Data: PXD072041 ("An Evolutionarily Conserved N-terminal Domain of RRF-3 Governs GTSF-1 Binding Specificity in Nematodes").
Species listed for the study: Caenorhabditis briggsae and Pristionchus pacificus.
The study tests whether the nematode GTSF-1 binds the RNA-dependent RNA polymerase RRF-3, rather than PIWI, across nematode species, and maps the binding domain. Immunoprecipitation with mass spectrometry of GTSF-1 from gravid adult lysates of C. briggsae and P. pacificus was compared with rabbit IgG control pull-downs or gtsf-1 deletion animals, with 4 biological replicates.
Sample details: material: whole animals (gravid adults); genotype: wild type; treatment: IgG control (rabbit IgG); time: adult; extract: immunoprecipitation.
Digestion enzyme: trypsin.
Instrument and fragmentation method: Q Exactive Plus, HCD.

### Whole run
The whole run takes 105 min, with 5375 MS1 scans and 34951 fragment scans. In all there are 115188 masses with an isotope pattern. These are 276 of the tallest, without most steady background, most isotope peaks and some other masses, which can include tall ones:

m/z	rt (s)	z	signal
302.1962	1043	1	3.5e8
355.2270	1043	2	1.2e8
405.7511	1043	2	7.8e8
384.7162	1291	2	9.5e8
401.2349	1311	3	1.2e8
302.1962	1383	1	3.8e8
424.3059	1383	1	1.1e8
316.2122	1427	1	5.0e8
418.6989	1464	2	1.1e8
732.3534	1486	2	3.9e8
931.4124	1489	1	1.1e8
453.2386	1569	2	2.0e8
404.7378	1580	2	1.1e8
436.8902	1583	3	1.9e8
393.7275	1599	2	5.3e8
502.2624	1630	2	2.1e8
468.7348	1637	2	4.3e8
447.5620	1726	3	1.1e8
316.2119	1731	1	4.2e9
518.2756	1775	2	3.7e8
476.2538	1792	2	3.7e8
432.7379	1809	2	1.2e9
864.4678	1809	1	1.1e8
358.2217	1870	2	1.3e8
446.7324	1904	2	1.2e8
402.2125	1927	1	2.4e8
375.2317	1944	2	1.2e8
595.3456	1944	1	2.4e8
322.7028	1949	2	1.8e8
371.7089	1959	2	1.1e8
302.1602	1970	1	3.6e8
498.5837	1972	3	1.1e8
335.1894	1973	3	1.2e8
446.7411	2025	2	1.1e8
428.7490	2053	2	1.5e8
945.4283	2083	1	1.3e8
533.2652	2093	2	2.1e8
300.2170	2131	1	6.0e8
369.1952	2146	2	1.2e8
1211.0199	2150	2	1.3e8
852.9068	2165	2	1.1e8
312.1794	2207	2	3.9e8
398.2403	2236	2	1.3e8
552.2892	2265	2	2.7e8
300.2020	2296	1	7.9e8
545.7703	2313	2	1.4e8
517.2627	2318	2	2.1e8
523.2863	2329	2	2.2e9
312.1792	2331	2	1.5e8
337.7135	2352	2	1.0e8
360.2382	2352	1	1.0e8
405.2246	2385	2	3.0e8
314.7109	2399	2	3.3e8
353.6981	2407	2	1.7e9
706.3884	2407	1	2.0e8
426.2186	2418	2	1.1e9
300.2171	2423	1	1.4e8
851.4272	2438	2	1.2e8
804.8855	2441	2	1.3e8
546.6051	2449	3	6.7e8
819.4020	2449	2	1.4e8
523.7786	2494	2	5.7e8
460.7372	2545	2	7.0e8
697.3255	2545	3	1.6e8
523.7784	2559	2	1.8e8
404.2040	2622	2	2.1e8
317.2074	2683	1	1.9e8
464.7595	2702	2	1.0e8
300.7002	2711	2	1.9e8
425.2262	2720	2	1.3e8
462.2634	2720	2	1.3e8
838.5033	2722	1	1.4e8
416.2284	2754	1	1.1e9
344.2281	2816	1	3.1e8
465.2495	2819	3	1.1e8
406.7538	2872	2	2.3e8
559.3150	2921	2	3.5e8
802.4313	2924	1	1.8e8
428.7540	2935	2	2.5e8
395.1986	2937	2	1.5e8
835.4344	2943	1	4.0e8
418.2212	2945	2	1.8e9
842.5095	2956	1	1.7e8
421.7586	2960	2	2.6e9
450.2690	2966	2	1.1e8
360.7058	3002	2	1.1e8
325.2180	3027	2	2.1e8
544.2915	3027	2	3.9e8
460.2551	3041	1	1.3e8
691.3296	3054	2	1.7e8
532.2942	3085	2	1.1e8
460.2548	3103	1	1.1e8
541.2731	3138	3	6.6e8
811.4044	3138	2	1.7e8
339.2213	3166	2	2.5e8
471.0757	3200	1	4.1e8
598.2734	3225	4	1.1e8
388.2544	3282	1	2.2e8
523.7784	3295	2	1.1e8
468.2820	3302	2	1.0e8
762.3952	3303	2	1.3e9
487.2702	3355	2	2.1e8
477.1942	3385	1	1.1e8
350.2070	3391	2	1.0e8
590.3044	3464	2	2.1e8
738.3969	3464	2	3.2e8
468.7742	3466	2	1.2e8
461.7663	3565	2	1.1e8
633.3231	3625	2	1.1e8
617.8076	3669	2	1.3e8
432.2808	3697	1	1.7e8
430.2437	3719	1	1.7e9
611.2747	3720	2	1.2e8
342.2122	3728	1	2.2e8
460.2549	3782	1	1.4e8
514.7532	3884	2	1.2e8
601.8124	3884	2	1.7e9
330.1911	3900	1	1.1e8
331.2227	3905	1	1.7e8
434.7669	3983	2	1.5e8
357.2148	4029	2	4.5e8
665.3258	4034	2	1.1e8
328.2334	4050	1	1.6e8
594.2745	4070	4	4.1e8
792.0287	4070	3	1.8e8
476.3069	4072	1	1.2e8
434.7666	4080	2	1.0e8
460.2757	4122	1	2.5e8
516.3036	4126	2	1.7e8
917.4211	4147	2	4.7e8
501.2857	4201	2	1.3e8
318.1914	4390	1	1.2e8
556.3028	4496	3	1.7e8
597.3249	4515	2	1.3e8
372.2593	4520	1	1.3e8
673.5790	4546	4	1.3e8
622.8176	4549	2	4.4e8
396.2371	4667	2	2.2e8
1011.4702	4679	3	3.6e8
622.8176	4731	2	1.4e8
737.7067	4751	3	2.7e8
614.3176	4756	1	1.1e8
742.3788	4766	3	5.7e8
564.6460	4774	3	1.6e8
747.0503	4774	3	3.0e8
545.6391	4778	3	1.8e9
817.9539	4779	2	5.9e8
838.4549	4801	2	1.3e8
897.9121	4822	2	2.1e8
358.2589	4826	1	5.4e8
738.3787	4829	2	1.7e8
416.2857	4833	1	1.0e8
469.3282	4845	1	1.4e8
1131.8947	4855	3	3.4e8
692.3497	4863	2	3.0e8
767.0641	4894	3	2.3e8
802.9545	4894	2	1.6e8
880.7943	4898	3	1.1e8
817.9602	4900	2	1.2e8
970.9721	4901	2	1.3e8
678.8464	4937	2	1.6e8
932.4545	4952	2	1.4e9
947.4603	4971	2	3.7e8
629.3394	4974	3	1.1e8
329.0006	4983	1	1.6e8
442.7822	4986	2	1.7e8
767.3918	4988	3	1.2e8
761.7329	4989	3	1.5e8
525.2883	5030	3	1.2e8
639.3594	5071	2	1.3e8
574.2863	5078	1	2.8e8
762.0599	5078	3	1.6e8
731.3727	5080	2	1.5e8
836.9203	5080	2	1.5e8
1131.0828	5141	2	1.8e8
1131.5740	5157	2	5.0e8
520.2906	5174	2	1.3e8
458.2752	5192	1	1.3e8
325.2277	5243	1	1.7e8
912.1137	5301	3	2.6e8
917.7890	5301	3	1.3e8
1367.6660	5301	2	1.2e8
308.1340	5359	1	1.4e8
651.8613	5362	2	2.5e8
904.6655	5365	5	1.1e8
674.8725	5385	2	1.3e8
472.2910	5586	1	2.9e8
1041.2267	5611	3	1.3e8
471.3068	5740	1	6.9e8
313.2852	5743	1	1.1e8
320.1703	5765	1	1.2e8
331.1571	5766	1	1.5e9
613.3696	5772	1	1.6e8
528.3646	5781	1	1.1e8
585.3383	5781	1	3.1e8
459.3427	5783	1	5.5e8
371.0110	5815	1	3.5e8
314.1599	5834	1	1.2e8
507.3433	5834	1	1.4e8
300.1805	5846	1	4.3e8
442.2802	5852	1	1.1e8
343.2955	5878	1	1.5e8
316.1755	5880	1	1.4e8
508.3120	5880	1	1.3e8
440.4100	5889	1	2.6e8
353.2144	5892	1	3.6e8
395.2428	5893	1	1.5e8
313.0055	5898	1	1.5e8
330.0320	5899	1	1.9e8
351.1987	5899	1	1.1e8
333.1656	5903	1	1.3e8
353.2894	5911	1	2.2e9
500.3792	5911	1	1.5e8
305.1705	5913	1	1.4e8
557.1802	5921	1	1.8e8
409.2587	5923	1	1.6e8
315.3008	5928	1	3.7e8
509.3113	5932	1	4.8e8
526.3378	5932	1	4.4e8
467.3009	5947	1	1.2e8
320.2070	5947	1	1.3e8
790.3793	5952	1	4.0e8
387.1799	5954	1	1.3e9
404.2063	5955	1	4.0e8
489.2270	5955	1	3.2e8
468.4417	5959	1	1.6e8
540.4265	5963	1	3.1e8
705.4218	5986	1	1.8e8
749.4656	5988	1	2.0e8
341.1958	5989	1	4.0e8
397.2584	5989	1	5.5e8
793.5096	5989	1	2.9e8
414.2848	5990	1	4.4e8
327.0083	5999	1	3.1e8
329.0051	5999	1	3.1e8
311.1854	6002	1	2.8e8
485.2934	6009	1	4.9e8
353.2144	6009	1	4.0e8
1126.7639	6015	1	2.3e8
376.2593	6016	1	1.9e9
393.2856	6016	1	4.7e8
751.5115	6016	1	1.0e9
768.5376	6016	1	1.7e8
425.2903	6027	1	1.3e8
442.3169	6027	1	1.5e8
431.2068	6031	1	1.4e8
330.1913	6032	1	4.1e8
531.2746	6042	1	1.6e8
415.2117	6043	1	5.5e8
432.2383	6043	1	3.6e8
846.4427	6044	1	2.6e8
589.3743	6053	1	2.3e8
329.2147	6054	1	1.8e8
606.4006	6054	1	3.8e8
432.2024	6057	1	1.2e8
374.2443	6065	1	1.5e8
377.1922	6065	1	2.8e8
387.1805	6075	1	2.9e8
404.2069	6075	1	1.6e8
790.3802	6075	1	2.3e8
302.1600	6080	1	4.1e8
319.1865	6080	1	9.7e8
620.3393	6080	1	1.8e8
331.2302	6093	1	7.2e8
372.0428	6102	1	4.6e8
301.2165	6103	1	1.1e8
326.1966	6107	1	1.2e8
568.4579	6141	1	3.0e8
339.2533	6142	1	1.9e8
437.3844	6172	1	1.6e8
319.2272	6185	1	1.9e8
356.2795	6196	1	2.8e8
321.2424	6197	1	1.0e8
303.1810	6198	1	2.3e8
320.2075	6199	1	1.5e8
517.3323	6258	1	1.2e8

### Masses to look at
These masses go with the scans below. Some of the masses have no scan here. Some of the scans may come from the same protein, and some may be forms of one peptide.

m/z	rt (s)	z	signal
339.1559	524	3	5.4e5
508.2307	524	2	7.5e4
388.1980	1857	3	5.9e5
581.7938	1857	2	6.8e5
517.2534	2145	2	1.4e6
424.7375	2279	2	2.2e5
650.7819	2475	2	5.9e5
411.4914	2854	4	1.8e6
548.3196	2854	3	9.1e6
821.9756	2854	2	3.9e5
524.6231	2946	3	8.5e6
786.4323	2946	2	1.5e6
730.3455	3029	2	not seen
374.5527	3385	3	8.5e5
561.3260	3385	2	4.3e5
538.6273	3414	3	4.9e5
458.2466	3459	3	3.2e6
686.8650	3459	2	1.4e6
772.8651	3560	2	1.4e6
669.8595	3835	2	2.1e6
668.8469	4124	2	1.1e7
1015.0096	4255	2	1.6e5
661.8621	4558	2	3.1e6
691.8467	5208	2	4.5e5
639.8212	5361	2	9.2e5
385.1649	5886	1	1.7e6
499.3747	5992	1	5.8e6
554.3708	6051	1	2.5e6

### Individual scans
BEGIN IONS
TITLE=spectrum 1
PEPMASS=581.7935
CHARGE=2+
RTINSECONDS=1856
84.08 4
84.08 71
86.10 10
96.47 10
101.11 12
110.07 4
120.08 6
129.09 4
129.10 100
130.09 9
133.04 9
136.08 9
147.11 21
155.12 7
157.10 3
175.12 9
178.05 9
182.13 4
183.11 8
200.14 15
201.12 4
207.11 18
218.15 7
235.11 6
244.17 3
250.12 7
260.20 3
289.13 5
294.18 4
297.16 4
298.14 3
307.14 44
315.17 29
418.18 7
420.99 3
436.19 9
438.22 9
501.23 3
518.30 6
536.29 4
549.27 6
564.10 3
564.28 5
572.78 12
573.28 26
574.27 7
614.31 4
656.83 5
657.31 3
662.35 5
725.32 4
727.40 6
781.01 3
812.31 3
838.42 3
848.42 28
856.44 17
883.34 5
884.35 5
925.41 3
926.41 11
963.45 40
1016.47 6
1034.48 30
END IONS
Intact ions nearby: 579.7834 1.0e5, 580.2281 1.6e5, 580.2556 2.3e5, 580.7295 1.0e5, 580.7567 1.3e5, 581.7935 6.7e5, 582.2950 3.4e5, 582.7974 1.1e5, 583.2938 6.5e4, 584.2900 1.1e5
Call: KAN[Deamidated]GEILEC[Carbamidomethyl]K
How sure: 99%
Source protein: Large ribosomal subunit protein eL20 (WBGene00280219, A0A2A6CM02, Pristionchus pacificus)
Ions assigned: {"84.08": "Imm-K-NH3", "86.10": "Imm-L/I", "101.11": "a1", "129.10": "y1-H2O", "130.09": "y1-NH3", "133.04": "Imm-C(cam)", "147.11": "y1", "182.13": "b2-H2O", "183.11": "b2-NH3", "200.14": "b2", "289.13": "y2-H2O", "297.16": "b3-H2O", "298.14": "b3-NH3", "307.14": "y2", "315.17": "b3", "418.18": "y3-H2O", "436.19": "y3", "501.23": "b5", "549.27": "y4", "572.78": "p-H2O 2+", "573.28": "p-NH3 2+", "614.31": "b6", "662.35": "y5", "727.40": "b7", "848.42": "y7", "856.44": "b8", "963.45": "y8", "1016.47": "b9", "1034.48": "y9"}

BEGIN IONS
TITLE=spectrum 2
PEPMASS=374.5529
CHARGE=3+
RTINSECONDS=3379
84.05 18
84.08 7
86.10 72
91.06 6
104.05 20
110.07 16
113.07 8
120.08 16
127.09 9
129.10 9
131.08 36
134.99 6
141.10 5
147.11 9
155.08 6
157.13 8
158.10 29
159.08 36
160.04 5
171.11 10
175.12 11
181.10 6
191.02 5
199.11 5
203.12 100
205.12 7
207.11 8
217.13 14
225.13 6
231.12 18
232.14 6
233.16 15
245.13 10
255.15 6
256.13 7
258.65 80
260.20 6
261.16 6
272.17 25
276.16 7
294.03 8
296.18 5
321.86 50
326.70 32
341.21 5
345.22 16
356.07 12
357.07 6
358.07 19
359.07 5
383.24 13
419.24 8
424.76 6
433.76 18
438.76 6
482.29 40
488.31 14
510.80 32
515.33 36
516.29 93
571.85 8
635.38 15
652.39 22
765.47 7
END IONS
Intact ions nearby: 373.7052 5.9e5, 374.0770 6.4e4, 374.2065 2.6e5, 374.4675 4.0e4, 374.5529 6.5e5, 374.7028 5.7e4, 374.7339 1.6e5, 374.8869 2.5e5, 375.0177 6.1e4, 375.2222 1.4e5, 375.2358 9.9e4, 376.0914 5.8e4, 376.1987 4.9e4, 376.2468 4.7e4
Call: TGPTLHGIIGR
How sure: 99%
Source protein: Large ribosomal subunit protein eL20 (WBGene00280219, A0A2A6CM02, Pristionchus pacificus)
Ions assigned: {"86.10": "Imm-L/I", "110.07": "Imm-H", "131.08": "a2", "159.08": "b2", "175.12": "y1", "232.14": "y2", "256.13": "b3", "321.86": "y9 3+", "326.70": "y6 2+", "345.22": "y3", "383.24": "y7 2+", "424.76": "y8-H2O 2+", "433.76": "y8 2+", "482.29": "y9 2+", "510.80": "y10 2+", "515.33": "y5", "652.39": "y6", "765.47": "y7"}

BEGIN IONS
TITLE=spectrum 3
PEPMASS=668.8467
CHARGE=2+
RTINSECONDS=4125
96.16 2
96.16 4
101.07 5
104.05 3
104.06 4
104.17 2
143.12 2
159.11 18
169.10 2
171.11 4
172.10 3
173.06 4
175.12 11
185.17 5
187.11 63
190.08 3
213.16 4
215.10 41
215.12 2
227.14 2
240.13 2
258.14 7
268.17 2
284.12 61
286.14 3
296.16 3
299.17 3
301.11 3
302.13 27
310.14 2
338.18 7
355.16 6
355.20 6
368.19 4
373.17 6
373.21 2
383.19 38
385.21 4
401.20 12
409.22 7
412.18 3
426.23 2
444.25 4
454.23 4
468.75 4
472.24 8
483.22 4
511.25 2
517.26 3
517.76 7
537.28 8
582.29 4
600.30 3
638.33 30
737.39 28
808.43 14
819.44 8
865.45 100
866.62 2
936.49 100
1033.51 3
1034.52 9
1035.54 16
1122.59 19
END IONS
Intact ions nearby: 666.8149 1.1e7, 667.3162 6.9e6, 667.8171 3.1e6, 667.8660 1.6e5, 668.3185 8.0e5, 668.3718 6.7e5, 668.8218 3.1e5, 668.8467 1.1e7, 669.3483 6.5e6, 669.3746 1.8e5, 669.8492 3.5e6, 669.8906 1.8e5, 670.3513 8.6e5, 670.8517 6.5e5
Call: DVSVAGAVTQAYR
How sure: 99%
Source protein: Large ribosomal subunit protein eL20 (WBGene00280219, A0A2A6CM02, Pristionchus pacificus)
Ions assigned: {"101.07": "Imm-Q", "143.12": "internal-VA-CO", "171.11": "internal-VA", "175.12": "y1", "187.11": "a2", "215.10": "b2", "240.13": "internal-SVA-H2O", "258.14": "internal-SVA", "284.12": "b3-H2O", "299.17": "internal-VAGA", "302.13": "b3", "338.18": "y2", "373.21": "a4", "383.19": "b4-H2O", "401.20": "b4", "409.22": "y3", "444.25": "a5", "454.23": "b5-H2O", "468.75": "y9 2+", "472.24": "b5", "511.25": "b6-H2O", "537.28": "y4", "582.29": "b7-H2O", "600.30": "b7", "638.33": "y5", "737.39": "y6", "808.43": "y7", "865.45": "y8", "936.49": "y9", "1122.59": "y11"}

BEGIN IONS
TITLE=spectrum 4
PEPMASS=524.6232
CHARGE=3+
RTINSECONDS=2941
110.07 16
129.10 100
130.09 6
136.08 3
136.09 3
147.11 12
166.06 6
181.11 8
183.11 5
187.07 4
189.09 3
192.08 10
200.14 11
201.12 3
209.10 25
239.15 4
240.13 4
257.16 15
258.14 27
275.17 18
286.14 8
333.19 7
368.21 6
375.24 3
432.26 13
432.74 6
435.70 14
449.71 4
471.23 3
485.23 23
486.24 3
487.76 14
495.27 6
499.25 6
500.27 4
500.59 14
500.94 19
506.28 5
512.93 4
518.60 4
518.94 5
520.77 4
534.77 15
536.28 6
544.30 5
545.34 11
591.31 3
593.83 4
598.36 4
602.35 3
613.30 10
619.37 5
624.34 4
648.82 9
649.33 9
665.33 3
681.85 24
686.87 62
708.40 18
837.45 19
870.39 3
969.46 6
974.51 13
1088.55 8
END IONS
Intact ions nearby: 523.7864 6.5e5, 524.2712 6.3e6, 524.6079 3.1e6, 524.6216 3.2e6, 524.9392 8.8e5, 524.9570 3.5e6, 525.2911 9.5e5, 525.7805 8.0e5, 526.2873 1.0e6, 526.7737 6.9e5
Call: AKGEVLHEYIVTGR
How sure: 99%
Source protein: Large ribosomal subunit protein eL20 (WBGene00280219, A0A2A6CM02, Pristionchus pacificus)
Ions assigned: {"110.07": "Imm-H", "136.08": "Imm-Y", "183.11": "b2-NH3", "200.14": "b2", "239.15": "b3-H2O", "240.13": "b3-NH3", "257.16": "b3", "258.14": "internal-VTG", "286.14": "internal-GEV", "333.19": "y3", "368.21": "b7 2+", "432.26": "y4", "432.74": "b8 2+", "487.76": "y8 2+", "544.30": "y9 2+", "545.34": "y5", "593.83": "y10 2+", "598.36": "b6", "686.87": "y12 2+", "708.40": "y6", "837.45": "y7", "974.51": "y8"}

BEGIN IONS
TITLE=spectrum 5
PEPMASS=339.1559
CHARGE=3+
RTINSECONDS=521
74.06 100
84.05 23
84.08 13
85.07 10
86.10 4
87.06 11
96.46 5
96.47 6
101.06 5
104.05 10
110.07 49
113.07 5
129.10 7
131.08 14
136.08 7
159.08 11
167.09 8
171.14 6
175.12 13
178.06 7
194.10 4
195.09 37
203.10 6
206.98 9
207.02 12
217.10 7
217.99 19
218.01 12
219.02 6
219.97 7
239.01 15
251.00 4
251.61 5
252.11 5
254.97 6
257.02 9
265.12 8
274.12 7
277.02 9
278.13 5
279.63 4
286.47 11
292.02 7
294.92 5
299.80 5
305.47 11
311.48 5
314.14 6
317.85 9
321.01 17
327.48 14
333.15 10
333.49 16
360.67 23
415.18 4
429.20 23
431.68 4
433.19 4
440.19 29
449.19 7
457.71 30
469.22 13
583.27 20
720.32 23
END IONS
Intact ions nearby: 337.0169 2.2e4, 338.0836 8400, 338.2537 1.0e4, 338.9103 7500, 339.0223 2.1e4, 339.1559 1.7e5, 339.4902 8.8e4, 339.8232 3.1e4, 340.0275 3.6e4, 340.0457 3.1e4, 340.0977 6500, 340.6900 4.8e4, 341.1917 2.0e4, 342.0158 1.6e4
Call: TGHHNMYR
How sure: 99%
Source protein: Large ribosomal subunit protein eL20 (WBGene00280219, A0A2A6CM02, Pristionchus pacificus)
Ions assigned: {"74.06": "a1", "87.06": "Imm-N", "104.05": "Imm-M", "110.07": "Imm-H", "131.08": "a2", "136.08": "Imm-Y", "159.08": "b2", "167.09": "internal-GH-CO", "175.12": "y1", "195.09": "internal-GH", "217.10": "b4 2+", "252.11": "internal-HN", "265.12": "b5-H2O 2+", "274.12": "b5 2+", "278.13": "b3-H2O", "286.47": "y6 3+", "305.47": "y7 3+", "333.15": "p-H2O 3+", "360.67": "y5 2+", "415.18": "b4-H2O", "429.20": "y6 2+", "433.19": "b4", "449.19": "y7-NH3 2+", "457.71": "y7 2+", "469.22": "y3", "583.27": "y4", "720.32": "y5"}

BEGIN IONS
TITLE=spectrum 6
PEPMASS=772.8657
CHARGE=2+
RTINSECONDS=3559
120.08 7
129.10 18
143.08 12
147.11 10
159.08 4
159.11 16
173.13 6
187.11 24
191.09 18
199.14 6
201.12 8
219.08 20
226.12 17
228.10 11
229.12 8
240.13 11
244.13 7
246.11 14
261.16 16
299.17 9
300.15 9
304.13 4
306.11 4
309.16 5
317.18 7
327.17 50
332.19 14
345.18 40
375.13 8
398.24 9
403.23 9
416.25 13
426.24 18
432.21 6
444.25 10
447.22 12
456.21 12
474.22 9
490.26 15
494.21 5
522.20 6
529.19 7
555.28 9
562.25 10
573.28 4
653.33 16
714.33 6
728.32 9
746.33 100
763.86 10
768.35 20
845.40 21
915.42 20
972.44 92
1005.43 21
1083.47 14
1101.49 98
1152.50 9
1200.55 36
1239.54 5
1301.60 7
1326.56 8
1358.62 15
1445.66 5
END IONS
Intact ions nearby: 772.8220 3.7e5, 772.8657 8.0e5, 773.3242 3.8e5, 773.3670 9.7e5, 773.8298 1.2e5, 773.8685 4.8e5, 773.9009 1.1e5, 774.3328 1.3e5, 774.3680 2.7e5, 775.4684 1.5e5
Call: VSGTVEGFDYSAANK
How sure: 99%
Source protein: Large ribosomal subunit protein eL20 (WBGene00280219, A0A2A6CM02, Pristionchus pacificus)
Ions assigned: {"120.08": "Imm-F", "129.10": "y1-H2O", "143.08": "internal-AA", "147.11": "y1", "159.08": "internal-GT", "159.11": "a2", "173.13": "internal-TV-CO", "187.11": "b2", "201.12": "internal-TV", "226.12": "b3-H2O", "228.10": "internal-SGT-H2O", "229.12": "internal-VE", "244.13": "b3", "246.11": "internal-SGT", "261.16": "y2", "317.18": "a4", "327.17": "b4-H2O", "332.19": "y3", "345.18": "b4", "403.23": "y4", "416.25": "a5", "426.24": "b5-H2O", "444.25": "b5", "490.26": "y5", "555.28": "b6-H2O", "573.28": "b6", "653.33": "y6", "714.33": "y14-H2O 2+", "763.86": "p-H2O 2+", "768.35": "y7", "915.42": "y8", "972.44": "y9", "1083.47": "y10-H2O", "1101.49": "y10", "1200.55": "y11", "1301.60": "y12", "1358.62": "y13", "1445.66": "y14"}

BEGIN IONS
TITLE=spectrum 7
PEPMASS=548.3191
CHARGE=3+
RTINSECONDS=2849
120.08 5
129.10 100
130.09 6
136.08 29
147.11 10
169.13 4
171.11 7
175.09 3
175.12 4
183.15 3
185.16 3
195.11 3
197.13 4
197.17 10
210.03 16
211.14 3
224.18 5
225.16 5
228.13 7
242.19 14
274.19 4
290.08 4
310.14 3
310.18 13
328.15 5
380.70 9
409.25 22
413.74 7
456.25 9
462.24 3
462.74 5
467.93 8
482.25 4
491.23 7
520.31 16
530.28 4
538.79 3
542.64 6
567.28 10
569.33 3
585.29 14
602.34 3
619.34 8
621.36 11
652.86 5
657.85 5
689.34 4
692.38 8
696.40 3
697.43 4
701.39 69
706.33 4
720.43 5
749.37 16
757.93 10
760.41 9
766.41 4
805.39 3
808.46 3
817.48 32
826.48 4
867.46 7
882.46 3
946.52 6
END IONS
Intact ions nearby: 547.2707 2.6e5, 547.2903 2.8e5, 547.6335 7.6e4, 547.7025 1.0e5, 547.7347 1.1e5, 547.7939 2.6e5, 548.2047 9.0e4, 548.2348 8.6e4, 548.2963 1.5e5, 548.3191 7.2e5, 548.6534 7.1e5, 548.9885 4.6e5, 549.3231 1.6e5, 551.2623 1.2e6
Call: KLPTEKEPVTPIYK
How sure: 99%
Source protein: Large ribosomal subunit protein eL20 (WBGene00280219, A0A2A6CM02, Pristionchus pacificus)
Ions assigned: {"129.10": "y1-H2O", "130.09": "y1-NH3", "136.08": "Imm-Y", "147.11": "y1", "169.13": "internal-PV-CO", "183.15": "internal-LP-CO", "197.13": "internal-PV", "211.14": "internal-LP", "224.18": "b2-H2O", "225.16": "b2-NH3", "242.19": "b2", "310.14": "internal-PTE-H2O", "310.18": "y2", "328.15": "internal-PTE", "409.25": "y7 2+", "413.74": "b7 2+", "456.25": "internal-PTEK", "467.93": "y12 3+", "520.31": "y4", "542.64": "p-NH3 3+", "569.33": "b5", "585.29": "internal-PTEKE", "602.34": "y10 2+", "621.36": "y5", "652.86": "y11 2+", "692.38": "y12-H2O 2+", "697.43": "b6", "701.39": "y12 2+", "720.43": "y6", "757.93": "y13 2+", "808.46": "b7-H2O", "817.48": "y7", "826.48": "b7", "946.52": "y8"}

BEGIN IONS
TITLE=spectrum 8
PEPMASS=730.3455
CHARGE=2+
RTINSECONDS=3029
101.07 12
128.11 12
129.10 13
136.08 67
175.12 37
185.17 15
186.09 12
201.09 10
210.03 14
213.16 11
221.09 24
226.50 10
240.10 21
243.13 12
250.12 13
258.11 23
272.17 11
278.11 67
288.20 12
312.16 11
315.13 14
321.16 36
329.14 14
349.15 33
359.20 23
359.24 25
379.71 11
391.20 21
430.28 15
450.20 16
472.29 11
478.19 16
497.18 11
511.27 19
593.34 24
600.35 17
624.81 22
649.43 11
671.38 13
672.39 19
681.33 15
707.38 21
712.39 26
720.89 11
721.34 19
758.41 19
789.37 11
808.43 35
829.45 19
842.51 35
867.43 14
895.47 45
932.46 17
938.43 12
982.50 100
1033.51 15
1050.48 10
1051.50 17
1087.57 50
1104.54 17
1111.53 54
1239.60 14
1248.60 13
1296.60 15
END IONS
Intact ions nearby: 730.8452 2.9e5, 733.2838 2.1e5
Call: YGGAESSTNYAALR
How sure: 99%
Source protein: Uncharacterized protein (WBGene00204707, A0A2A6CBX3, Pristionchus pacificus)
Ions assigned: {"136.08": "Imm-Y", "175.12": "y1", "186.09": "internal-GGA", "201.09": "internal-AE", "221.09": "b2", "240.10": "internal-GAE-H2O", "250.12": "a3", "258.11": "internal-GAE", "278.11": "b3", "288.20": "y2", "315.13": "internal-GGAE", "321.16": "a4", "349.15": "b4", "359.24": "y3", "430.28": "y4", "450.20": "a5", "478.19": "b5", "593.34": "y5", "707.38": "y6", "721.34": "p-H2O 2+", "808.43": "y7", "895.47": "y8", "982.50": "y9", "1111.53": "y10", "1239.60": "y12", "1296.60": "y13"}

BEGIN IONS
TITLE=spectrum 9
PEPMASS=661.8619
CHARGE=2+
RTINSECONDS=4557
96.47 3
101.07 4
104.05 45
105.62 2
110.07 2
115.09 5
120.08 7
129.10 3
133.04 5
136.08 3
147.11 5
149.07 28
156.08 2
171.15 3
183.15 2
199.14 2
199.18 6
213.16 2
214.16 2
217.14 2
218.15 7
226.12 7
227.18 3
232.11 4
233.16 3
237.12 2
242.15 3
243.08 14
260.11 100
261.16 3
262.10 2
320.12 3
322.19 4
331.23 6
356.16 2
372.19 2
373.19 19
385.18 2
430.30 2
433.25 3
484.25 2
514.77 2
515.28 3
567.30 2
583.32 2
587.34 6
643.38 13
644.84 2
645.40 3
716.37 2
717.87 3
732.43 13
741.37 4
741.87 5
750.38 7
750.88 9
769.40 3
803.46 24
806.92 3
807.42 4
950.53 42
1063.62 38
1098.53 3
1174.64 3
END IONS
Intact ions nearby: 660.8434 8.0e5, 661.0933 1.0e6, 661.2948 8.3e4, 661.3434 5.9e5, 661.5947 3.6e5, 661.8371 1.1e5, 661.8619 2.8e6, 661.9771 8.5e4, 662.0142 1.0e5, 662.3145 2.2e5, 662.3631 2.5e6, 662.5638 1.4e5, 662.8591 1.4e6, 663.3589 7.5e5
Call: MQIFASNTVIAK
How sure: 99%
Source protein: Large ribosomal subunit protein eL20 (WBGene00280219, A0A2A6CM02, Pristionchus pacificus)
Ions assigned: {"101.07": "Imm-Q", "104.05": "Imm-M", "120.08": "Imm-F", "129.10": "y1-H2O", "147.11": "y1", "213.16": "internal-VI", "214.16": "internal-QI-CO", "218.15": "y2", "232.11": "a2", "233.16": "internal-IF-CO", "242.15": "internal-QI", "243.08": "b2-NH3", "260.11": "b2", "261.16": "internal-IF", "331.23": "y3", "356.16": "b3-NH3", "373.19": "b3", "430.30": "y4", "587.34": "y11-H2O 2+", "645.40": "y6", "732.43": "y7", "803.46": "y8", "950.53": "y9", "1063.62": "y10", "1174.64": "y11-NH3"}

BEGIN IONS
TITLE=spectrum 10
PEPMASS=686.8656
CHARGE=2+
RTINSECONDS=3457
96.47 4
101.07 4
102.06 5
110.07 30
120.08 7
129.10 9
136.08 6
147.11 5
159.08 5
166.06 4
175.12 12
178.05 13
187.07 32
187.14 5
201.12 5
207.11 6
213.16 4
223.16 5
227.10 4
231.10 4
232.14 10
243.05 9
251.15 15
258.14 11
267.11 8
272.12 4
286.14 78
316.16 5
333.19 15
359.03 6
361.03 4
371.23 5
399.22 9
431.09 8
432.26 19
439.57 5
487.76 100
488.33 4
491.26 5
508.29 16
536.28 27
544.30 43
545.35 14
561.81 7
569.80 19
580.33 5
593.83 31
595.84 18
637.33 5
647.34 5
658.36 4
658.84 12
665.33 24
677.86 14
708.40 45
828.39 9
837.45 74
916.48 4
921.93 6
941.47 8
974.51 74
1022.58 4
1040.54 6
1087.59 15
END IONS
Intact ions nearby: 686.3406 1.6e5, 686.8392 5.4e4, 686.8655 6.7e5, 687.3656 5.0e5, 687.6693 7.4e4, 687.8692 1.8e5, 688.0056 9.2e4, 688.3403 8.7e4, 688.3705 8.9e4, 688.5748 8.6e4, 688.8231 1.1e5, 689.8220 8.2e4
Relative to scan 4, the neutral mass is about 199.13 Da lighter. Shared peaks include scan 4's y3, y4, y6, y7, y8, y8 2+, y9 2+ and y10 2+. Shifted by that mass: scan 4's b6 to 399.22 (b4 here).
Call: GEVLHEYIVTGR
How sure: 99%
Source protein: Large ribosomal subunit protein eL20 (WBGene00280219, A0A2A6CM02, Pristionchus pacificus)
Ions assigned: {"102.06": "Imm-E", "110.07": "Imm-H", "136.08": "Imm-Y", "159.08": "a2", "175.12": "y1", "187.07": "b2", "201.12": "internal-VT", "213.16": "internal-VL", "223.16": "internal-LH-CO", "232.14": "y2", "251.15": "internal-LH", "258.14": "a3", "267.11": "internal-HE", "286.14": "b3", "316.16": "y3-NH3", "333.19": "y3", "371.23": "a4", "399.22": "b4", "432.26": "y4", "487.76": "y8 2+", "508.29": "a5", "536.28": "b5", "544.30": "y9 2+", "593.83": "y10 2+", "637.33": "a6", "658.36": "y11 2+", "665.33": "b6", "677.86": "p-H2O 2+", "708.40": "y6", "828.39": "b7", "837.45": "y7", "941.47": "b8", "974.51": "y8", "1040.54": "b9", "1087.59": "y9"}

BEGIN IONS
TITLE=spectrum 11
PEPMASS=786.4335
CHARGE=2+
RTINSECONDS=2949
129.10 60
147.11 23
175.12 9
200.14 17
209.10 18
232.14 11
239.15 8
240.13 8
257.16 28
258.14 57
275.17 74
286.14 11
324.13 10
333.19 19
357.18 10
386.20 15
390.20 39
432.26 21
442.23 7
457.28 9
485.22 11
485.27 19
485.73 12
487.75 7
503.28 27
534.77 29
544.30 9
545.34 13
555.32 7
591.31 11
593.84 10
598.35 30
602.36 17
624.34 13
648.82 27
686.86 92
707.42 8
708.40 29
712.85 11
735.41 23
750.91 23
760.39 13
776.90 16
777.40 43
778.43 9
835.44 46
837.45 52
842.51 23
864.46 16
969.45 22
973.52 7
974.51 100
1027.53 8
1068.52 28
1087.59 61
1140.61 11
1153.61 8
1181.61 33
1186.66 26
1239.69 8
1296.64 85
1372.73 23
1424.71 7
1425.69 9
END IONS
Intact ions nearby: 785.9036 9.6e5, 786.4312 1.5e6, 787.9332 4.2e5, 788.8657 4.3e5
Same neutral mass as scan 4, in a different charge state and at about the same time. The peaks in common include that scan's y5, y6, y7, y8, y8 2+, y9 2+, y10 2+ and y12 2+.
Call: AKGEVLHEYIVTGR
How sure: 99%
Source protein: Large ribosomal subunit protein eL20 (WBGene00280219, A0A2A6CM02, Pristionchus pacificus)
Ions assigned: {"175.12": "y1", "200.14": "b2", "232.14": "y2", "239.15": "b3-H2O", "240.13": "b3-NH3", "257.16": "b3", "258.14": "internal-VTG", "286.14": "internal-GEV", "333.19": "y3", "386.20": "b4", "432.26": "y4", "457.28": "a5", "485.27": "b5", "487.75": "y8 2+", "544.30": "y9 2+", "545.34": "y5", "593.84": "y10 2+", "598.35": "b6", "686.86": "y12 2+", "707.42": "a7", "708.40": "y6", "735.41": "b7", "750.91": "y13 2+", "837.45": "y7", "864.46": "b8", "974.51": "y8", "1027.53": "b9", "1087.59": "y9", "1140.61": "b10", "1186.66": "y10", "1372.73": "y12"}

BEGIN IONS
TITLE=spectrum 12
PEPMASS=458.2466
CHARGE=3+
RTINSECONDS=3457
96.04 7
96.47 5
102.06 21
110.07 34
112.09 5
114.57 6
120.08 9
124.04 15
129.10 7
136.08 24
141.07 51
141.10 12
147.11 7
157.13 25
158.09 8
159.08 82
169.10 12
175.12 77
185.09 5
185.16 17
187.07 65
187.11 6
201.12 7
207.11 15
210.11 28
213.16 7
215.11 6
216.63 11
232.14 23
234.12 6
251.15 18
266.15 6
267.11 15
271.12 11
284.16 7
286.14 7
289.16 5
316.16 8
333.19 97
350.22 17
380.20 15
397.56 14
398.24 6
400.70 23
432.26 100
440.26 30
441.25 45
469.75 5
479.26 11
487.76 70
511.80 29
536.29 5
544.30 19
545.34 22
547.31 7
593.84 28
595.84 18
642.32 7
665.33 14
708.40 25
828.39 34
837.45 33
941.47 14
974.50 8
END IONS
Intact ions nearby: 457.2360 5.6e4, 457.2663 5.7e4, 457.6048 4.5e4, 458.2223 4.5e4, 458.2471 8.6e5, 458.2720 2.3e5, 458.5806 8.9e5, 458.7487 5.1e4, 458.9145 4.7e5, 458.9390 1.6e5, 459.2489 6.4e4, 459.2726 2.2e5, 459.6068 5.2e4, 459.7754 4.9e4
Same neutral mass as scan 10, at another charge and at about the same time. Shared peaks include that scan's y3, y4, y6, y7, y8, y8 2+, y9 2+ and y10 2+.
Call: GEVLHEYIVTGR
How sure: 99%
Source protein: Large ribosomal subunit protein eL20 (WBGene00280219, A0A2A6CM02, Pristionchus pacificus)
Ions assigned: {"102.06": "Imm-E", "110.07": "Imm-H", "112.09": "Imm-R-NH3", "136.08": "Imm-Y", "158.09": "y1-NH3", "159.08": "a2", "175.12": "y1", "185.16": "internal-VL-CO", "187.07": "b2", "201.12": "internal-VT", "213.16": "internal-VL", "215.11": "y2-NH3", "216.63": "y4 2+", "232.14": "y2", "251.15": "internal-LH", "267.11": "internal-HE", "286.14": "b3", "316.16": "y3-NH3", "333.19": "y3", "350.22": "internal-VLH", "380.20": "internal-LHE", "432.26": "y4", "479.26": "internal-EVLH", "487.76": "y8 2+", "536.29": "b5", "544.30": "y9 2+", "545.34": "y5", "593.84": "y10 2+", "665.33": "b6", "708.40": "y6", "828.39": "b7", "837.45": "y7", "941.47": "b8", "974.50": "y8"}

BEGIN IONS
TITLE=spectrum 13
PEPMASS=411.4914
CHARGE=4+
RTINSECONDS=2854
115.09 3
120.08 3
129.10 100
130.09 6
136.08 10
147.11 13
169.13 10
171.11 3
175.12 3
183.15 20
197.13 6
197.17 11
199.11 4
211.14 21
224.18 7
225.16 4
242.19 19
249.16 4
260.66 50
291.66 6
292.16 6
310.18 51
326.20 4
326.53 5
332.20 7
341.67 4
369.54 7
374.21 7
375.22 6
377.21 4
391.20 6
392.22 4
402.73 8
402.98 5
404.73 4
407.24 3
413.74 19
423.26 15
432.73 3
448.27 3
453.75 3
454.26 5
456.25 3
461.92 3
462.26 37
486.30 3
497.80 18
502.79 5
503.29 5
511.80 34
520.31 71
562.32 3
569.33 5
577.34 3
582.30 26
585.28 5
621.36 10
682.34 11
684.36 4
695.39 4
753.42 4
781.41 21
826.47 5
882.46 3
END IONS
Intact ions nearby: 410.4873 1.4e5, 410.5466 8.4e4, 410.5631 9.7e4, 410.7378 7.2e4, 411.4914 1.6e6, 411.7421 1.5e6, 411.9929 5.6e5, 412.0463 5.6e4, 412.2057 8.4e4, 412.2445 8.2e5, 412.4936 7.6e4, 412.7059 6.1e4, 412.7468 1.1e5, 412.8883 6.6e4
Same neutral mass as scan 7, in a different charge state and at about the same time. Recurring here: that scan's b2, b5, b7, b7 2+, y1, y2, y4 and y5.
Call: KLPTEKEPVTPIYK
How sure: 99%
Source protein: Large ribosomal subunit protein eL20 (WBGene00280219, A0A2A6CM02, Pristionchus pacificus)
Ions assigned: {"129.10": "y1-H2O", "130.09": "y1-NH3", "136.08": "Imm-Y", "147.11": "y1", "169.13": "internal-PV-CO", "171.11": "internal-PT-CO", "183.15": "internal-LP-CO", "197.13": "internal-PV", "199.11": "internal-PT", "211.14": "internal-LP", "224.18": "b2-H2O", "225.16": "b2-NH3", "242.19": "b2", "260.66": "y4 2+", "292.16": "y2-H2O", "310.18": "y2", "374.21": "internal-PIY", "375.22": "b10 3+", "404.73": "b7-H2O 2+", "407.24": "p-NH3 4+", "413.74": "b7 2+", "423.26": "y3", "453.75": "b8-NH3 2+", "456.25": "internal-PTEK", "462.26": "b8 2+", "502.79": "b9-H2O 2+", "503.29": "y4-NH3", "511.80": "b9 2+", "520.31": "y4", "562.32": "b10 2+", "569.33": "b5", "621.36": "y5", "682.34": "internal-PTEKEP", "826.47": "b7"}

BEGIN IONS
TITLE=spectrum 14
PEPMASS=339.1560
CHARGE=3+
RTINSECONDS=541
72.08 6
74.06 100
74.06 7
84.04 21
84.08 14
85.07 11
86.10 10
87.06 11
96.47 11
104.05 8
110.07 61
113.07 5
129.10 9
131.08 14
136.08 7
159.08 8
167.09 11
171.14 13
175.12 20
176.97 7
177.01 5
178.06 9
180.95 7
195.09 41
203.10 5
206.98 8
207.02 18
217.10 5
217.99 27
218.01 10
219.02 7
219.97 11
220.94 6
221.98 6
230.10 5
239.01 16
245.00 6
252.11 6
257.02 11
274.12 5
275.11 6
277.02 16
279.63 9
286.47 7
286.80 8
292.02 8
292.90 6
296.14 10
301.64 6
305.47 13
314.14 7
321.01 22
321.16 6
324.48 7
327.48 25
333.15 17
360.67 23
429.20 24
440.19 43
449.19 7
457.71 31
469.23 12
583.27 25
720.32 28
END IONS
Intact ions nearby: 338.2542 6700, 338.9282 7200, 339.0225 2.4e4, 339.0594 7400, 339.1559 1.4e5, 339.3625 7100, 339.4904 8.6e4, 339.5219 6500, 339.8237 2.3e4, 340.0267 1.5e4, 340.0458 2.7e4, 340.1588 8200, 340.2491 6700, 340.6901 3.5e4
Same precursor as scan 5 and at about the same time. The peaks in common include scan 5's y3, y4, y5, y5 2+, y6 2+, y6 3+, y7 2+ and y7 3+.
Call: TGHHNMYR
How sure: 99%
Source protein: Large ribosomal subunit protein eL20 (WBGene00280219, A0A2A6CM02, Pristionchus pacificus)
Ions assigned: {"74.06": "a1", "87.06": "Imm-N", "104.05": "Imm-M", "110.07": "Imm-H", "131.08": "a2", "136.08": "Imm-Y", "159.08": "b2", "167.09": "internal-GH-CO", "175.12": "y1", "195.09": "internal-GH", "217.10": "b4 2+", "252.11": "internal-HN", "274.12": "b5 2+", "286.47": "y6 3+", "286.80": "y6 3+ isotope", "296.14": "b3", "305.47": "y7 3+", "321.16": "y2-NH3", "333.15": "p-H2O 3+", "360.67": "y5 2+", "429.20": "y6 2+", "449.19": "y7-NH3 2+", "457.71": "y7 2+", "469.23": "y3", "583.27": "y4", "720.32": "y5"}

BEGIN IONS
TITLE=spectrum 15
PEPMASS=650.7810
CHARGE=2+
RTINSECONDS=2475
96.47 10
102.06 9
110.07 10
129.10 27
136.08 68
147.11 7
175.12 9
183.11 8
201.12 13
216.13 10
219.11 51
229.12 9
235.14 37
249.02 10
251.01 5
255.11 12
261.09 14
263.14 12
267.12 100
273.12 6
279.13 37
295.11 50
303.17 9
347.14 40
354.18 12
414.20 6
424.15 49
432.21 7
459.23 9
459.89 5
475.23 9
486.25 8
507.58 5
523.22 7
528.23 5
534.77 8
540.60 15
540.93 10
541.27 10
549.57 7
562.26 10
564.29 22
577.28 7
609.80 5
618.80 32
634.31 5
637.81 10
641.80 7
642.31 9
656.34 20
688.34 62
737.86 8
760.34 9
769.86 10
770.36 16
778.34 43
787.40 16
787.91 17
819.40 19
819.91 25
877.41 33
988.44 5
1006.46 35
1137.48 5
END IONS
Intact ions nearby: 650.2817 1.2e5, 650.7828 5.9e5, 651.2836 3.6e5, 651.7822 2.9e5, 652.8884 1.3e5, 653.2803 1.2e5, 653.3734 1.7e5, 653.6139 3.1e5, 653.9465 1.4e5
Call: YMEVESSKPC[Carbamidomethyl]A
How sure: 99%
Source protein: Large ribosomal subunit protein eL20 (WBGene00280219, A0A2A6CM02, Pristionchus pacificus)
Ions assigned: {"102.06": "Imm-E", "136.08": "Imm-Y", "201.12": "internal-EV-CO", "216.13": "internal-SK", "229.12": "internal-EV", "261.09": "internal-ME", "267.12": "a2", "295.11": "b2", "303.17": "internal-SSK", "347.14": "y3", "424.15": "b3", "475.23": "y4", "523.22": "b4", "562.26": "y5", "778.34": "y7", "877.41": "y8", "988.44": "y9-H2O", "1006.46": "y9", "1137.48": "y10"}

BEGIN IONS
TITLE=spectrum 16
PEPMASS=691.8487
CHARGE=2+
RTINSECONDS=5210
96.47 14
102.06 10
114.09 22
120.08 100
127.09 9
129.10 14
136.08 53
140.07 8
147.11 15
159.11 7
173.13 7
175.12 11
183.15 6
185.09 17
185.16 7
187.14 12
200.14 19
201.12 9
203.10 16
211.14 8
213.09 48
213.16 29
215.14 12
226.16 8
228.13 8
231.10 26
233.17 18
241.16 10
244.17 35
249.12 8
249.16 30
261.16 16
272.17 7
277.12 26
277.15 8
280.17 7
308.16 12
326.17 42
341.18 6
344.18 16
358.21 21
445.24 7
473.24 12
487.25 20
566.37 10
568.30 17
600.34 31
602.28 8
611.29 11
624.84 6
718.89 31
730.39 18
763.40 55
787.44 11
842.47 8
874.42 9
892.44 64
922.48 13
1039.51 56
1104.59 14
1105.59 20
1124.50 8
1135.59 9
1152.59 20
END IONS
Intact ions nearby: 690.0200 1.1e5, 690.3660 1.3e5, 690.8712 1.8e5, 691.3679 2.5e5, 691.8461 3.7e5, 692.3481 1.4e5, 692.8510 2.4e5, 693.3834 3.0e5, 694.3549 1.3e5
Call: ETLFEYLENPK
How sure: 99%
Source protein: Large ribosomal subunit protein eL20 (WBGene00280219, A0A2A6CM02, Pristionchus pacificus)
Ions assigned: {"102.06": "a1", "120.08": "Imm-F", "129.10": "y1-H2O", "136.08": "Imm-Y", "147.11": "y1", "187.14": "internal-TL-CO", "203.10": "a2", "213.09": "b2-H2O", "215.14": "internal-TL", "226.16": "y2-H2O", "231.10": "b2", "233.17": "internal-LF-CO", "244.17": "y2", "249.12": "internal-FE-CO", "249.16": "internal-YL-CO", "261.16": "internal-LF", "277.12": "internal-FE", "277.15": "internal-YL", "326.17": "b3-H2O", "341.18": "y3-NH3", "344.18": "b3", "358.21": "y3", "473.24": "b4-H2O", "487.25": "y4", "600.34": "y5", "602.28": "b5-H2O", "763.40": "y6", "874.42": "y7-H2O", "892.44": "y7", "1039.51": "y8", "1152.59": "y9"}

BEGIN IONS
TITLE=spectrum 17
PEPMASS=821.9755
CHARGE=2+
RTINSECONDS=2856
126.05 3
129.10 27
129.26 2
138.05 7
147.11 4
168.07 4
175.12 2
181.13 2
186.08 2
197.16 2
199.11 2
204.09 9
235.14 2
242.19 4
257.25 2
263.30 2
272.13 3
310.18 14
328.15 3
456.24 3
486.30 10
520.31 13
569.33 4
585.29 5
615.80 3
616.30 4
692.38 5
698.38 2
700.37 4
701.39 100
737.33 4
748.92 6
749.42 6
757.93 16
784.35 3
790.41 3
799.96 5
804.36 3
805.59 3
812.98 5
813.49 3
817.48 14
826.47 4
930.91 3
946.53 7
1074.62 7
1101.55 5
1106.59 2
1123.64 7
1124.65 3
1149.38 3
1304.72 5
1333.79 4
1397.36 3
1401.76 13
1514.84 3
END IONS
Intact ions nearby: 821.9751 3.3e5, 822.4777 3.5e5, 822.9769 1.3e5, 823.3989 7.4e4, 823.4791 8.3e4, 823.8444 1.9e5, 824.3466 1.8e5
The same neutral mass as scan 13, at another charge and at about the same time. The peaks in common include that scan's b2, b5, b7, y1, y2 and y4.
Call: KLPTEKEPVTPIYK
How sure: 99%
Source protein: Large ribosomal subunit protein eL20 (WBGene00280219, A0A2A6CM02, Pristionchus pacificus)
Ions assigned: {"129.10": "y1-H2O", "147.11": "y1", "199.11": "internal-PT", "242.19": "b2", "310.18": "y2", "328.15": "internal-PTE", "456.24": "internal-PTEK", "520.31": "y4", "569.33": "b5", "585.29": "internal-PTEKE", "692.38": "y12-H2O 2+", "701.39": "y12 2+", "748.92": "b13 2+", "749.42": "b13 2+ isotope", "757.93": "y13 2+", "812.98": "p-H2O 2+", "817.48": "y7", "826.47": "b7", "946.53": "y8", "1074.62": "y9", "1123.64": "b10", "1333.79": "b12", "1401.76": "y12", "1514.84": "y13"}

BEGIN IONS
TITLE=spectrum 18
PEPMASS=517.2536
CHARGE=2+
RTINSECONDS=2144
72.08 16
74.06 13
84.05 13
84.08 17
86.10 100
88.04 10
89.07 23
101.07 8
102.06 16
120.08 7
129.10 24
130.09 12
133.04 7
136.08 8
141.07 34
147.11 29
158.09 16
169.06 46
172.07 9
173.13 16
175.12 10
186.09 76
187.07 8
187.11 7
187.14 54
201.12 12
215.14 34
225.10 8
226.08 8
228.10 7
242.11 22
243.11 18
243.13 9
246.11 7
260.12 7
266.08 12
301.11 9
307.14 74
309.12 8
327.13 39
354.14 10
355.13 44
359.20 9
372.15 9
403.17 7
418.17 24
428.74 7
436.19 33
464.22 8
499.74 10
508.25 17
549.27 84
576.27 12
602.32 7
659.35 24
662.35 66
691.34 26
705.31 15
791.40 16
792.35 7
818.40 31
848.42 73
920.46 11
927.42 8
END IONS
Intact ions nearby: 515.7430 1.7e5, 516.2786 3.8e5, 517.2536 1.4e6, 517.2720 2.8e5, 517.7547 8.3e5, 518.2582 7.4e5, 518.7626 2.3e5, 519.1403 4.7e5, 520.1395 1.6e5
Relative to scan 1, the neutral mass is about 129.08 Da lighter. The peaks in common include that scan's y1, y2, y3, y4, y5 and y7. Moved by the same mass: that scan's b3 to 186.09 (b2 here), b5 to 372.15 (b4 here).
Call: ANGEILEC[Carbamidomethyl]K
How sure: 99%
Source protein: Large ribosomal subunit protein eL20 (WBGene00280219, A0A2A6CM02, Pristionchus pacificus)
Ions assigned: {"84.05": "Imm-E-H2O", "84.08": "Imm-K-NH3", "86.10": "Imm-L/I", "102.06": "Imm-E", "129.10": "y1-H2O", "130.09": "y1-NH3", "133.04": "Imm-C(cam)", "147.11": "y1", "158.09": "a2", "169.06": "b2-NH3", "172.07": "internal-NG", "186.09": "b2", "187.07": "internal-GE", "215.14": "internal-EI-CO", "225.10": "b3-H2O", "226.08": "b3-NH3", "243.11": "b3", "243.13": "internal-EI", "301.11": "internal-NGE", "307.14": "y2", "354.14": "b4-H2O", "355.13": "b4-NH3", "372.15": "b4", "403.17": "internal-LEC[Carbamidomethyl]", "418.17": "y3-H2O", "436.19": "y3", "508.25": "p-H2O 2+", "549.27": "y4", "662.35": "y5", "791.40": "y6", "848.42": "y7"}

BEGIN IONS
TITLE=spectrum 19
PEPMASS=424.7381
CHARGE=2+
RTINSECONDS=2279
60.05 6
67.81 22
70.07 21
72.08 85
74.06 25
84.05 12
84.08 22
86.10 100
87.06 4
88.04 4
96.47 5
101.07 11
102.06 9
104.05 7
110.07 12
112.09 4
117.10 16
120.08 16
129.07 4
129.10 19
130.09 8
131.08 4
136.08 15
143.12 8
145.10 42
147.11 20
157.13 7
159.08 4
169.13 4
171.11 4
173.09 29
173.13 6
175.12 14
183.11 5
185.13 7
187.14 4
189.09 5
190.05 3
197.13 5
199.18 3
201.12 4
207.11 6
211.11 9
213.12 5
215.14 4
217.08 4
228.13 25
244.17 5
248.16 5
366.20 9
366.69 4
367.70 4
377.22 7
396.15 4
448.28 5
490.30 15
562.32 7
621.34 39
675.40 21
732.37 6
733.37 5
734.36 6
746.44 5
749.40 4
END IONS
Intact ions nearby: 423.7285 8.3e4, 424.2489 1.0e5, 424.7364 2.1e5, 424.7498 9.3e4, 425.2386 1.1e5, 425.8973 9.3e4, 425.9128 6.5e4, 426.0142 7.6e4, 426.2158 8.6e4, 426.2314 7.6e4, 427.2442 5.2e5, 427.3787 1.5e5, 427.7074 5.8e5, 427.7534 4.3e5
Call: VQMLTTR
How sure: 90%
Source protein: palmitoyl-protein hydrolase (WBGene00117333, A0A2A6BKQ0, Pristionchus pacificus)
Ions assigned: {"72.08": "Imm-V", "74.06": "Imm-T", "84.05": "Imm-Q-NH3", "86.10": "Imm-L/I", "101.07": "Imm-Q", "104.05": "Imm-M", "112.09": "Imm-R-NH3", "175.12": "y1", "187.14": "internal-LT-CO", "197.13": "internal-LT-H2O", "211.11": "b2-NH3", "215.14": "internal-LT", "228.13": "b2", "366.20": "y6-H2O 2+", "366.69": "y6-NH3 2+", "377.22": "y3", "490.30": "y4", "621.34": "y5", "732.37": "y6-NH3", "749.40": "y6"}

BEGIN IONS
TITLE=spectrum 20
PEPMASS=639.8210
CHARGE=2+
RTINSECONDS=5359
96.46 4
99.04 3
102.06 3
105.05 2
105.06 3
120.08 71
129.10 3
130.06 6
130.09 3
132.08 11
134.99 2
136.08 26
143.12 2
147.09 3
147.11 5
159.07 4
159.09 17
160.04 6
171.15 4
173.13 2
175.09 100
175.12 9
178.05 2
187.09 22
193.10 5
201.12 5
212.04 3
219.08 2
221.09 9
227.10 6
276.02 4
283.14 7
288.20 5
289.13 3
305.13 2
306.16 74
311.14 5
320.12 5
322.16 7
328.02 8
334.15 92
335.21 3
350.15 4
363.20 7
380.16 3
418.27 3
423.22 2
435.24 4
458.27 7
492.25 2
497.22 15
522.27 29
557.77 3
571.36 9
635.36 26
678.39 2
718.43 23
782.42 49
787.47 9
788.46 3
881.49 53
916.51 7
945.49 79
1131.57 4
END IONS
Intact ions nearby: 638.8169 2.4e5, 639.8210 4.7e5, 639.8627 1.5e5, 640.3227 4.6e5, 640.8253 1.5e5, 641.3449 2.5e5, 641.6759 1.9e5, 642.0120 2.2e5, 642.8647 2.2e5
Call: FWYFISM[Oxidation]LR
How sure: 99%
Source protein: Large ribosomal subunit protein eL20 (WBGene00280219, A0A2A6CM02, Pristionchus pacificus)
Ions assigned: {"120.08": "Imm-F", "136.08": "Imm-Y", "159.09": "Imm-W", "173.13": "internal-IS-CO", "175.12": "y1", "201.12": "internal-IS", "283.14": "internal-YF-CO", "288.20": "y2", "306.16": "a2", "311.14": "internal-YF", "322.16": "internal-WY-CO", "334.15": "b2", "350.15": "internal-WY", "435.24": "y3", "458.27": "y4-CH4SO", "497.22": "b3", "522.27": "y4", "557.77": "y8-NH3 2+", "571.36": "y5-CH4SO", "635.36": "y5", "718.43": "y6-CH4SO", "782.42": "y6", "881.49": "y7-CH4SO", "945.49": "y7", "1131.57": "y8"}

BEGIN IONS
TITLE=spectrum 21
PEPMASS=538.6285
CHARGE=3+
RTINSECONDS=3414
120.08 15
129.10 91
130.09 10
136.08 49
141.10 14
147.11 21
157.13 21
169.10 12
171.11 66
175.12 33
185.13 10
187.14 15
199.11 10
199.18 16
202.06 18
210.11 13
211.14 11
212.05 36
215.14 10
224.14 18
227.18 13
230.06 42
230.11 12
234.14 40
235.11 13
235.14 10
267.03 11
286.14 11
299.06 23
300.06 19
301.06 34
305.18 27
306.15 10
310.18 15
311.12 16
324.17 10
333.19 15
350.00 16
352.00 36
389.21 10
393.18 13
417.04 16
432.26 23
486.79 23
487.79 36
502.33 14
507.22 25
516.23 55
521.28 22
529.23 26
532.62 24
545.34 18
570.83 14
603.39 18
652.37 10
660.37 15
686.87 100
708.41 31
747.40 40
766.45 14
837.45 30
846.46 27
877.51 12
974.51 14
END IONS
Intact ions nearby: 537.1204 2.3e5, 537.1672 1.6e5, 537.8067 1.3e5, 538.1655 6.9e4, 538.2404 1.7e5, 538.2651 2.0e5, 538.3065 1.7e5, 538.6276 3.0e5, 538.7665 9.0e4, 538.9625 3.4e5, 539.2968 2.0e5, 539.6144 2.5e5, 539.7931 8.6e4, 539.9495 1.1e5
Compared with scan 11, this peptide measures about 42.01 Da heavier. Recurring here: scan 11's y1, y3, y4, y5, y6, y7, y8 and y12 2+.
Call: [Acetyl]-AKGEVLHEYIVTGR
How sure: 75%
Source protein: Large ribosomal subunit protein eL20 (WBGene00280219, A0A2A6CM02, Pristionchus pacificus), if the peptide is right
Ions assigned: {"136.08": "Imm-Y", "175.12": "y1", "224.14": "b2-H2O", "286.14": "internal-GEV", "333.19": "y3", "389.21": "b7 2+", "432.26": "y4", "532.62": "p-H2O 3+", "545.34": "y5", "686.87": "y12 2+", "708.41": "y6", "837.45": "y7", "974.51": "y8"}

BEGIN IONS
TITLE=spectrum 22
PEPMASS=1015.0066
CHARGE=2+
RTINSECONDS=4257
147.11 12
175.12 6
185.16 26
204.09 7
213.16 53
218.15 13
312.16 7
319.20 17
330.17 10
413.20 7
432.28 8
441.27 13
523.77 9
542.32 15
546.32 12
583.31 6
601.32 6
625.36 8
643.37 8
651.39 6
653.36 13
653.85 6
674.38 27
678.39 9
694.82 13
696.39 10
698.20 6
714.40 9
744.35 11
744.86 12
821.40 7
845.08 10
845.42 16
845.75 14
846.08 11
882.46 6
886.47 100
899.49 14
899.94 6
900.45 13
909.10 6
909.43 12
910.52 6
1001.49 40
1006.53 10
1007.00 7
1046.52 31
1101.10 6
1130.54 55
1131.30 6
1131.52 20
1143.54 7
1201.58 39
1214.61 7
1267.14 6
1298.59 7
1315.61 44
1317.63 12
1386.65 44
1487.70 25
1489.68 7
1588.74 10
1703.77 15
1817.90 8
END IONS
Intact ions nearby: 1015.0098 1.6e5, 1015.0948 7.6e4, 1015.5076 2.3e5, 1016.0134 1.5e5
Call: LVLDTTANAEDPDGANLTAK
How sure: 99%
Source protein: alpha,alpha-trehalose-phosphate synthase (UDP-forming) (WBGene00108300, A0A2A6D128, Pristionchus pacificus)
Ions assigned: {"147.11": "y1", "185.16": "a2", "213.16": "b2", "218.15": "y2", "312.16": "internal-LDT-H2O", "319.20": "y3", "330.17": "internal-LDT", "432.28": "y4", "441.27": "b4", "542.32": "b5", "546.32": "y5", "625.36": "b6-H2O", "643.37": "b6", "674.38": "y7", "696.39": "b7-H2O", "714.40": "b7", "744.35": "y15 2+", "744.86": "y15 2+ isotope", "882.46": "b9-NH3", "886.47": "y9", "899.49": "b9", "899.94": "y18-H2O 2+", "1001.49": "y10", "1130.54": "y11", "1201.58": "y12", "1298.59": "y13-NH3", "1315.61": "y13", "1386.65": "y14", "1487.70": "y15", "1588.74": "y16", "1703.77": "y17"}

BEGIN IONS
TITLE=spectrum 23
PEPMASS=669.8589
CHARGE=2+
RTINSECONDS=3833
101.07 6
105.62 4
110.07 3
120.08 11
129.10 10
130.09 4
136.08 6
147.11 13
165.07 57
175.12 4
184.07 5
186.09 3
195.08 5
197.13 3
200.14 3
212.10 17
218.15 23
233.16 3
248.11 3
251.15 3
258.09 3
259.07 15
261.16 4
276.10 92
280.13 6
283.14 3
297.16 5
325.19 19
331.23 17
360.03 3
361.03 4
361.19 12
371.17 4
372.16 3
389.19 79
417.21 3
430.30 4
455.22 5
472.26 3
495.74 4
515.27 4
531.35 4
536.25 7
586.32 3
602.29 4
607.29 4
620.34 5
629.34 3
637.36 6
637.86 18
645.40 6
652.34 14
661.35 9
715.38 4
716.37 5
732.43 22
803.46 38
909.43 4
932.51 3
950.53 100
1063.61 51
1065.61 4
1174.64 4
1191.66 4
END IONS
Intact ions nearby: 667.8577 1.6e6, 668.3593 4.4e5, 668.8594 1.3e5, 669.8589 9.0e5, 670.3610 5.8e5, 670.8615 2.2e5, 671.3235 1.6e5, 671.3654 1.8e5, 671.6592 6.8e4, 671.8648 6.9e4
Against scan 9, the neutral mass is about 15.99 Da heavier. Recurring here: that scan's y2, y3, y4, y6, y7, y8, y9 and y10. Moved by the same mass: that scan's b2 to 276.10, b3 to 389.19.
Call: M[Oxidation]QIFASNTVIAK
How sure: 99%
Source protein: Large ribosomal subunit protein eL20 (WBGene00280219, A0A2A6CM02, Pristionchus pacificus)
Ions assigned: {"101.07": "Imm-Q", "120.08": "Imm-F", "129.10": "y1-H2O", "130.09": "y1-NH3", "147.11": "y1", "200.14": "y2-H2O", "212.10": "b2-CH4SO", "218.15": "y2", "233.16": "internal-IF-CO", "248.11": "a2", "258.09": "b2-H2O", "259.07": "b2-NH3", "261.16": "internal-IF", "276.10": "b2", "325.19": "b3-CH4SO", "331.23": "y3", "361.19": "a3", "371.17": "b3-H2O", "372.16": "b3-NH3", "389.19": "b3", "430.30": "y4", "472.26": "b4-CH4SO", "531.35": "y5", "536.25": "b4", "607.29": "b5", "637.86": "p-CH4SO 2+", "645.40": "y6", "661.35": "p-NH3 2+", "732.43": "y7", "803.46": "y8", "950.53": "y9", "1063.61": "y10"}

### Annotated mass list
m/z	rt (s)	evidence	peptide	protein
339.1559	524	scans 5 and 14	TGHHNMYR	Large ribosomal subunit protein eL20 (A0A2A6CM02)
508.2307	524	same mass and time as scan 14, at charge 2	TGHHNMYR	Large ribosomal subunit protein eL20 (A0A2A6CM02)
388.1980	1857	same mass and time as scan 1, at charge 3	KAN[Deamidated]GEILEC[Carbamidomethyl]K	Large ribosomal subunit protein eL20 (A0A2A6CM02)
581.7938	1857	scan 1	KAN[Deamidated]GEILEC[Carbamidomethyl]K	Large ribosomal subunit protein eL20 (A0A2A6CM02)
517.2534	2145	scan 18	ANGEILEC[Carbamidomethyl]K	Large ribosomal subunit protein eL20 (A0A2A6CM02)
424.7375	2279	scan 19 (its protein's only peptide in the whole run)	VQMLTTR	palmitoyl-protein hydrolase (A0A2A6BKQ0) (rests on one peptide)
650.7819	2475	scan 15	YMEVESSKPC[Carbamidomethyl]A	Large ribosomal subunit protein eL20 (A0A2A6CM02)
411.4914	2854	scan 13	KLPTEKEPVTPIYK	Large ribosomal subunit protein eL20 (A0A2A6CM02)
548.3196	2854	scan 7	KLPTEKEPVTPIYK	Large ribosomal subunit protein eL20 (A0A2A6CM02)
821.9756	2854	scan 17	KLPTEKEPVTPIYK	Large ribosomal subunit protein eL20 (A0A2A6CM02)
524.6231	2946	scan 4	AKGEVLHEYIVTGR	Large ribosomal subunit protein eL20 (A0A2A6CM02)
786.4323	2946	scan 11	AKGEVLHEYIVTGR	Large ribosomal subunit protein eL20 (A0A2A6CM02)
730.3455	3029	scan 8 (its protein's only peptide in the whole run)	YGGAESSTNYAALR	Uncharacterized protein (A0A2A6CBX3) (rests on one peptide)
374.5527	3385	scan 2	TGPTLHGIIGR	Large ribosomal subunit protein eL20 (A0A2A6CM02)
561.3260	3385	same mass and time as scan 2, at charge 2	TGPTLHGIIGR	Large ribosomal subunit protein eL20 (A0A2A6CM02)
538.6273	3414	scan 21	[Acetyl]-AKGEVLHEYIVTGR (uncertain)	Large ribosomal subunit protein eL20 (A0A2A6CM02), if the peptide is right
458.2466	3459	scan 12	GEVLHEYIVTGR	Large ribosomal subunit protein eL20 (A0A2A6CM02)
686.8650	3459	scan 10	GEVLHEYIVTGR	Large ribosomal subunit protein eL20 (A0A2A6CM02)
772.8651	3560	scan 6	VSGTVEGFDYSAANK	Large ribosomal subunit protein eL20 (A0A2A6CM02)
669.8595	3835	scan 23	M[Oxidation]QIFASNTVIAK	Large ribosomal subunit protein eL20 (A0A2A6CM02)
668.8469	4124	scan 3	DVSVAGAVTQAYR	Large ribosomal subunit protein eL20 (A0A2A6CM02)
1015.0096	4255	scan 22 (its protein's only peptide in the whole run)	LVLDTTANAEDPDGANLTAK	alpha,alpha-trehalose-phosphate synthase (UDP-forming) (A0A2A6D128) (rests on one peptide)
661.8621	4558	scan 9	MQIFASNTVIAK	Large ribosomal subunit protein eL20 (A0A2A6CM02)
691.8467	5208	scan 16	ETLFEYLENPK	Large ribosomal subunit protein eL20 (A0A2A6CM02)
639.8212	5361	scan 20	FWYFISM[Oxidation]LR	Large ribosomal subunit protein eL20 (A0A2A6CM02)
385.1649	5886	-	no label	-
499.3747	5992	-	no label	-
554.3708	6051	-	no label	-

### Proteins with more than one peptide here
- Scans 1, 2, 3, 4, 5, 6, 7, 9, 10, 11, 12, 13, 14, 15, 16, 17, 18, 20 and 23: 13 peptides of Large ribosomal subunit protein eL20 (WBGene00280219, A0A2A6CM02, Pristionchus pacificus). These scans cover residues 5-44, 47-55, 59-68, 91-98, 102-114, 219-244, 253-263 and 288-298 of its 298 residues. Scan 21 may belong here too.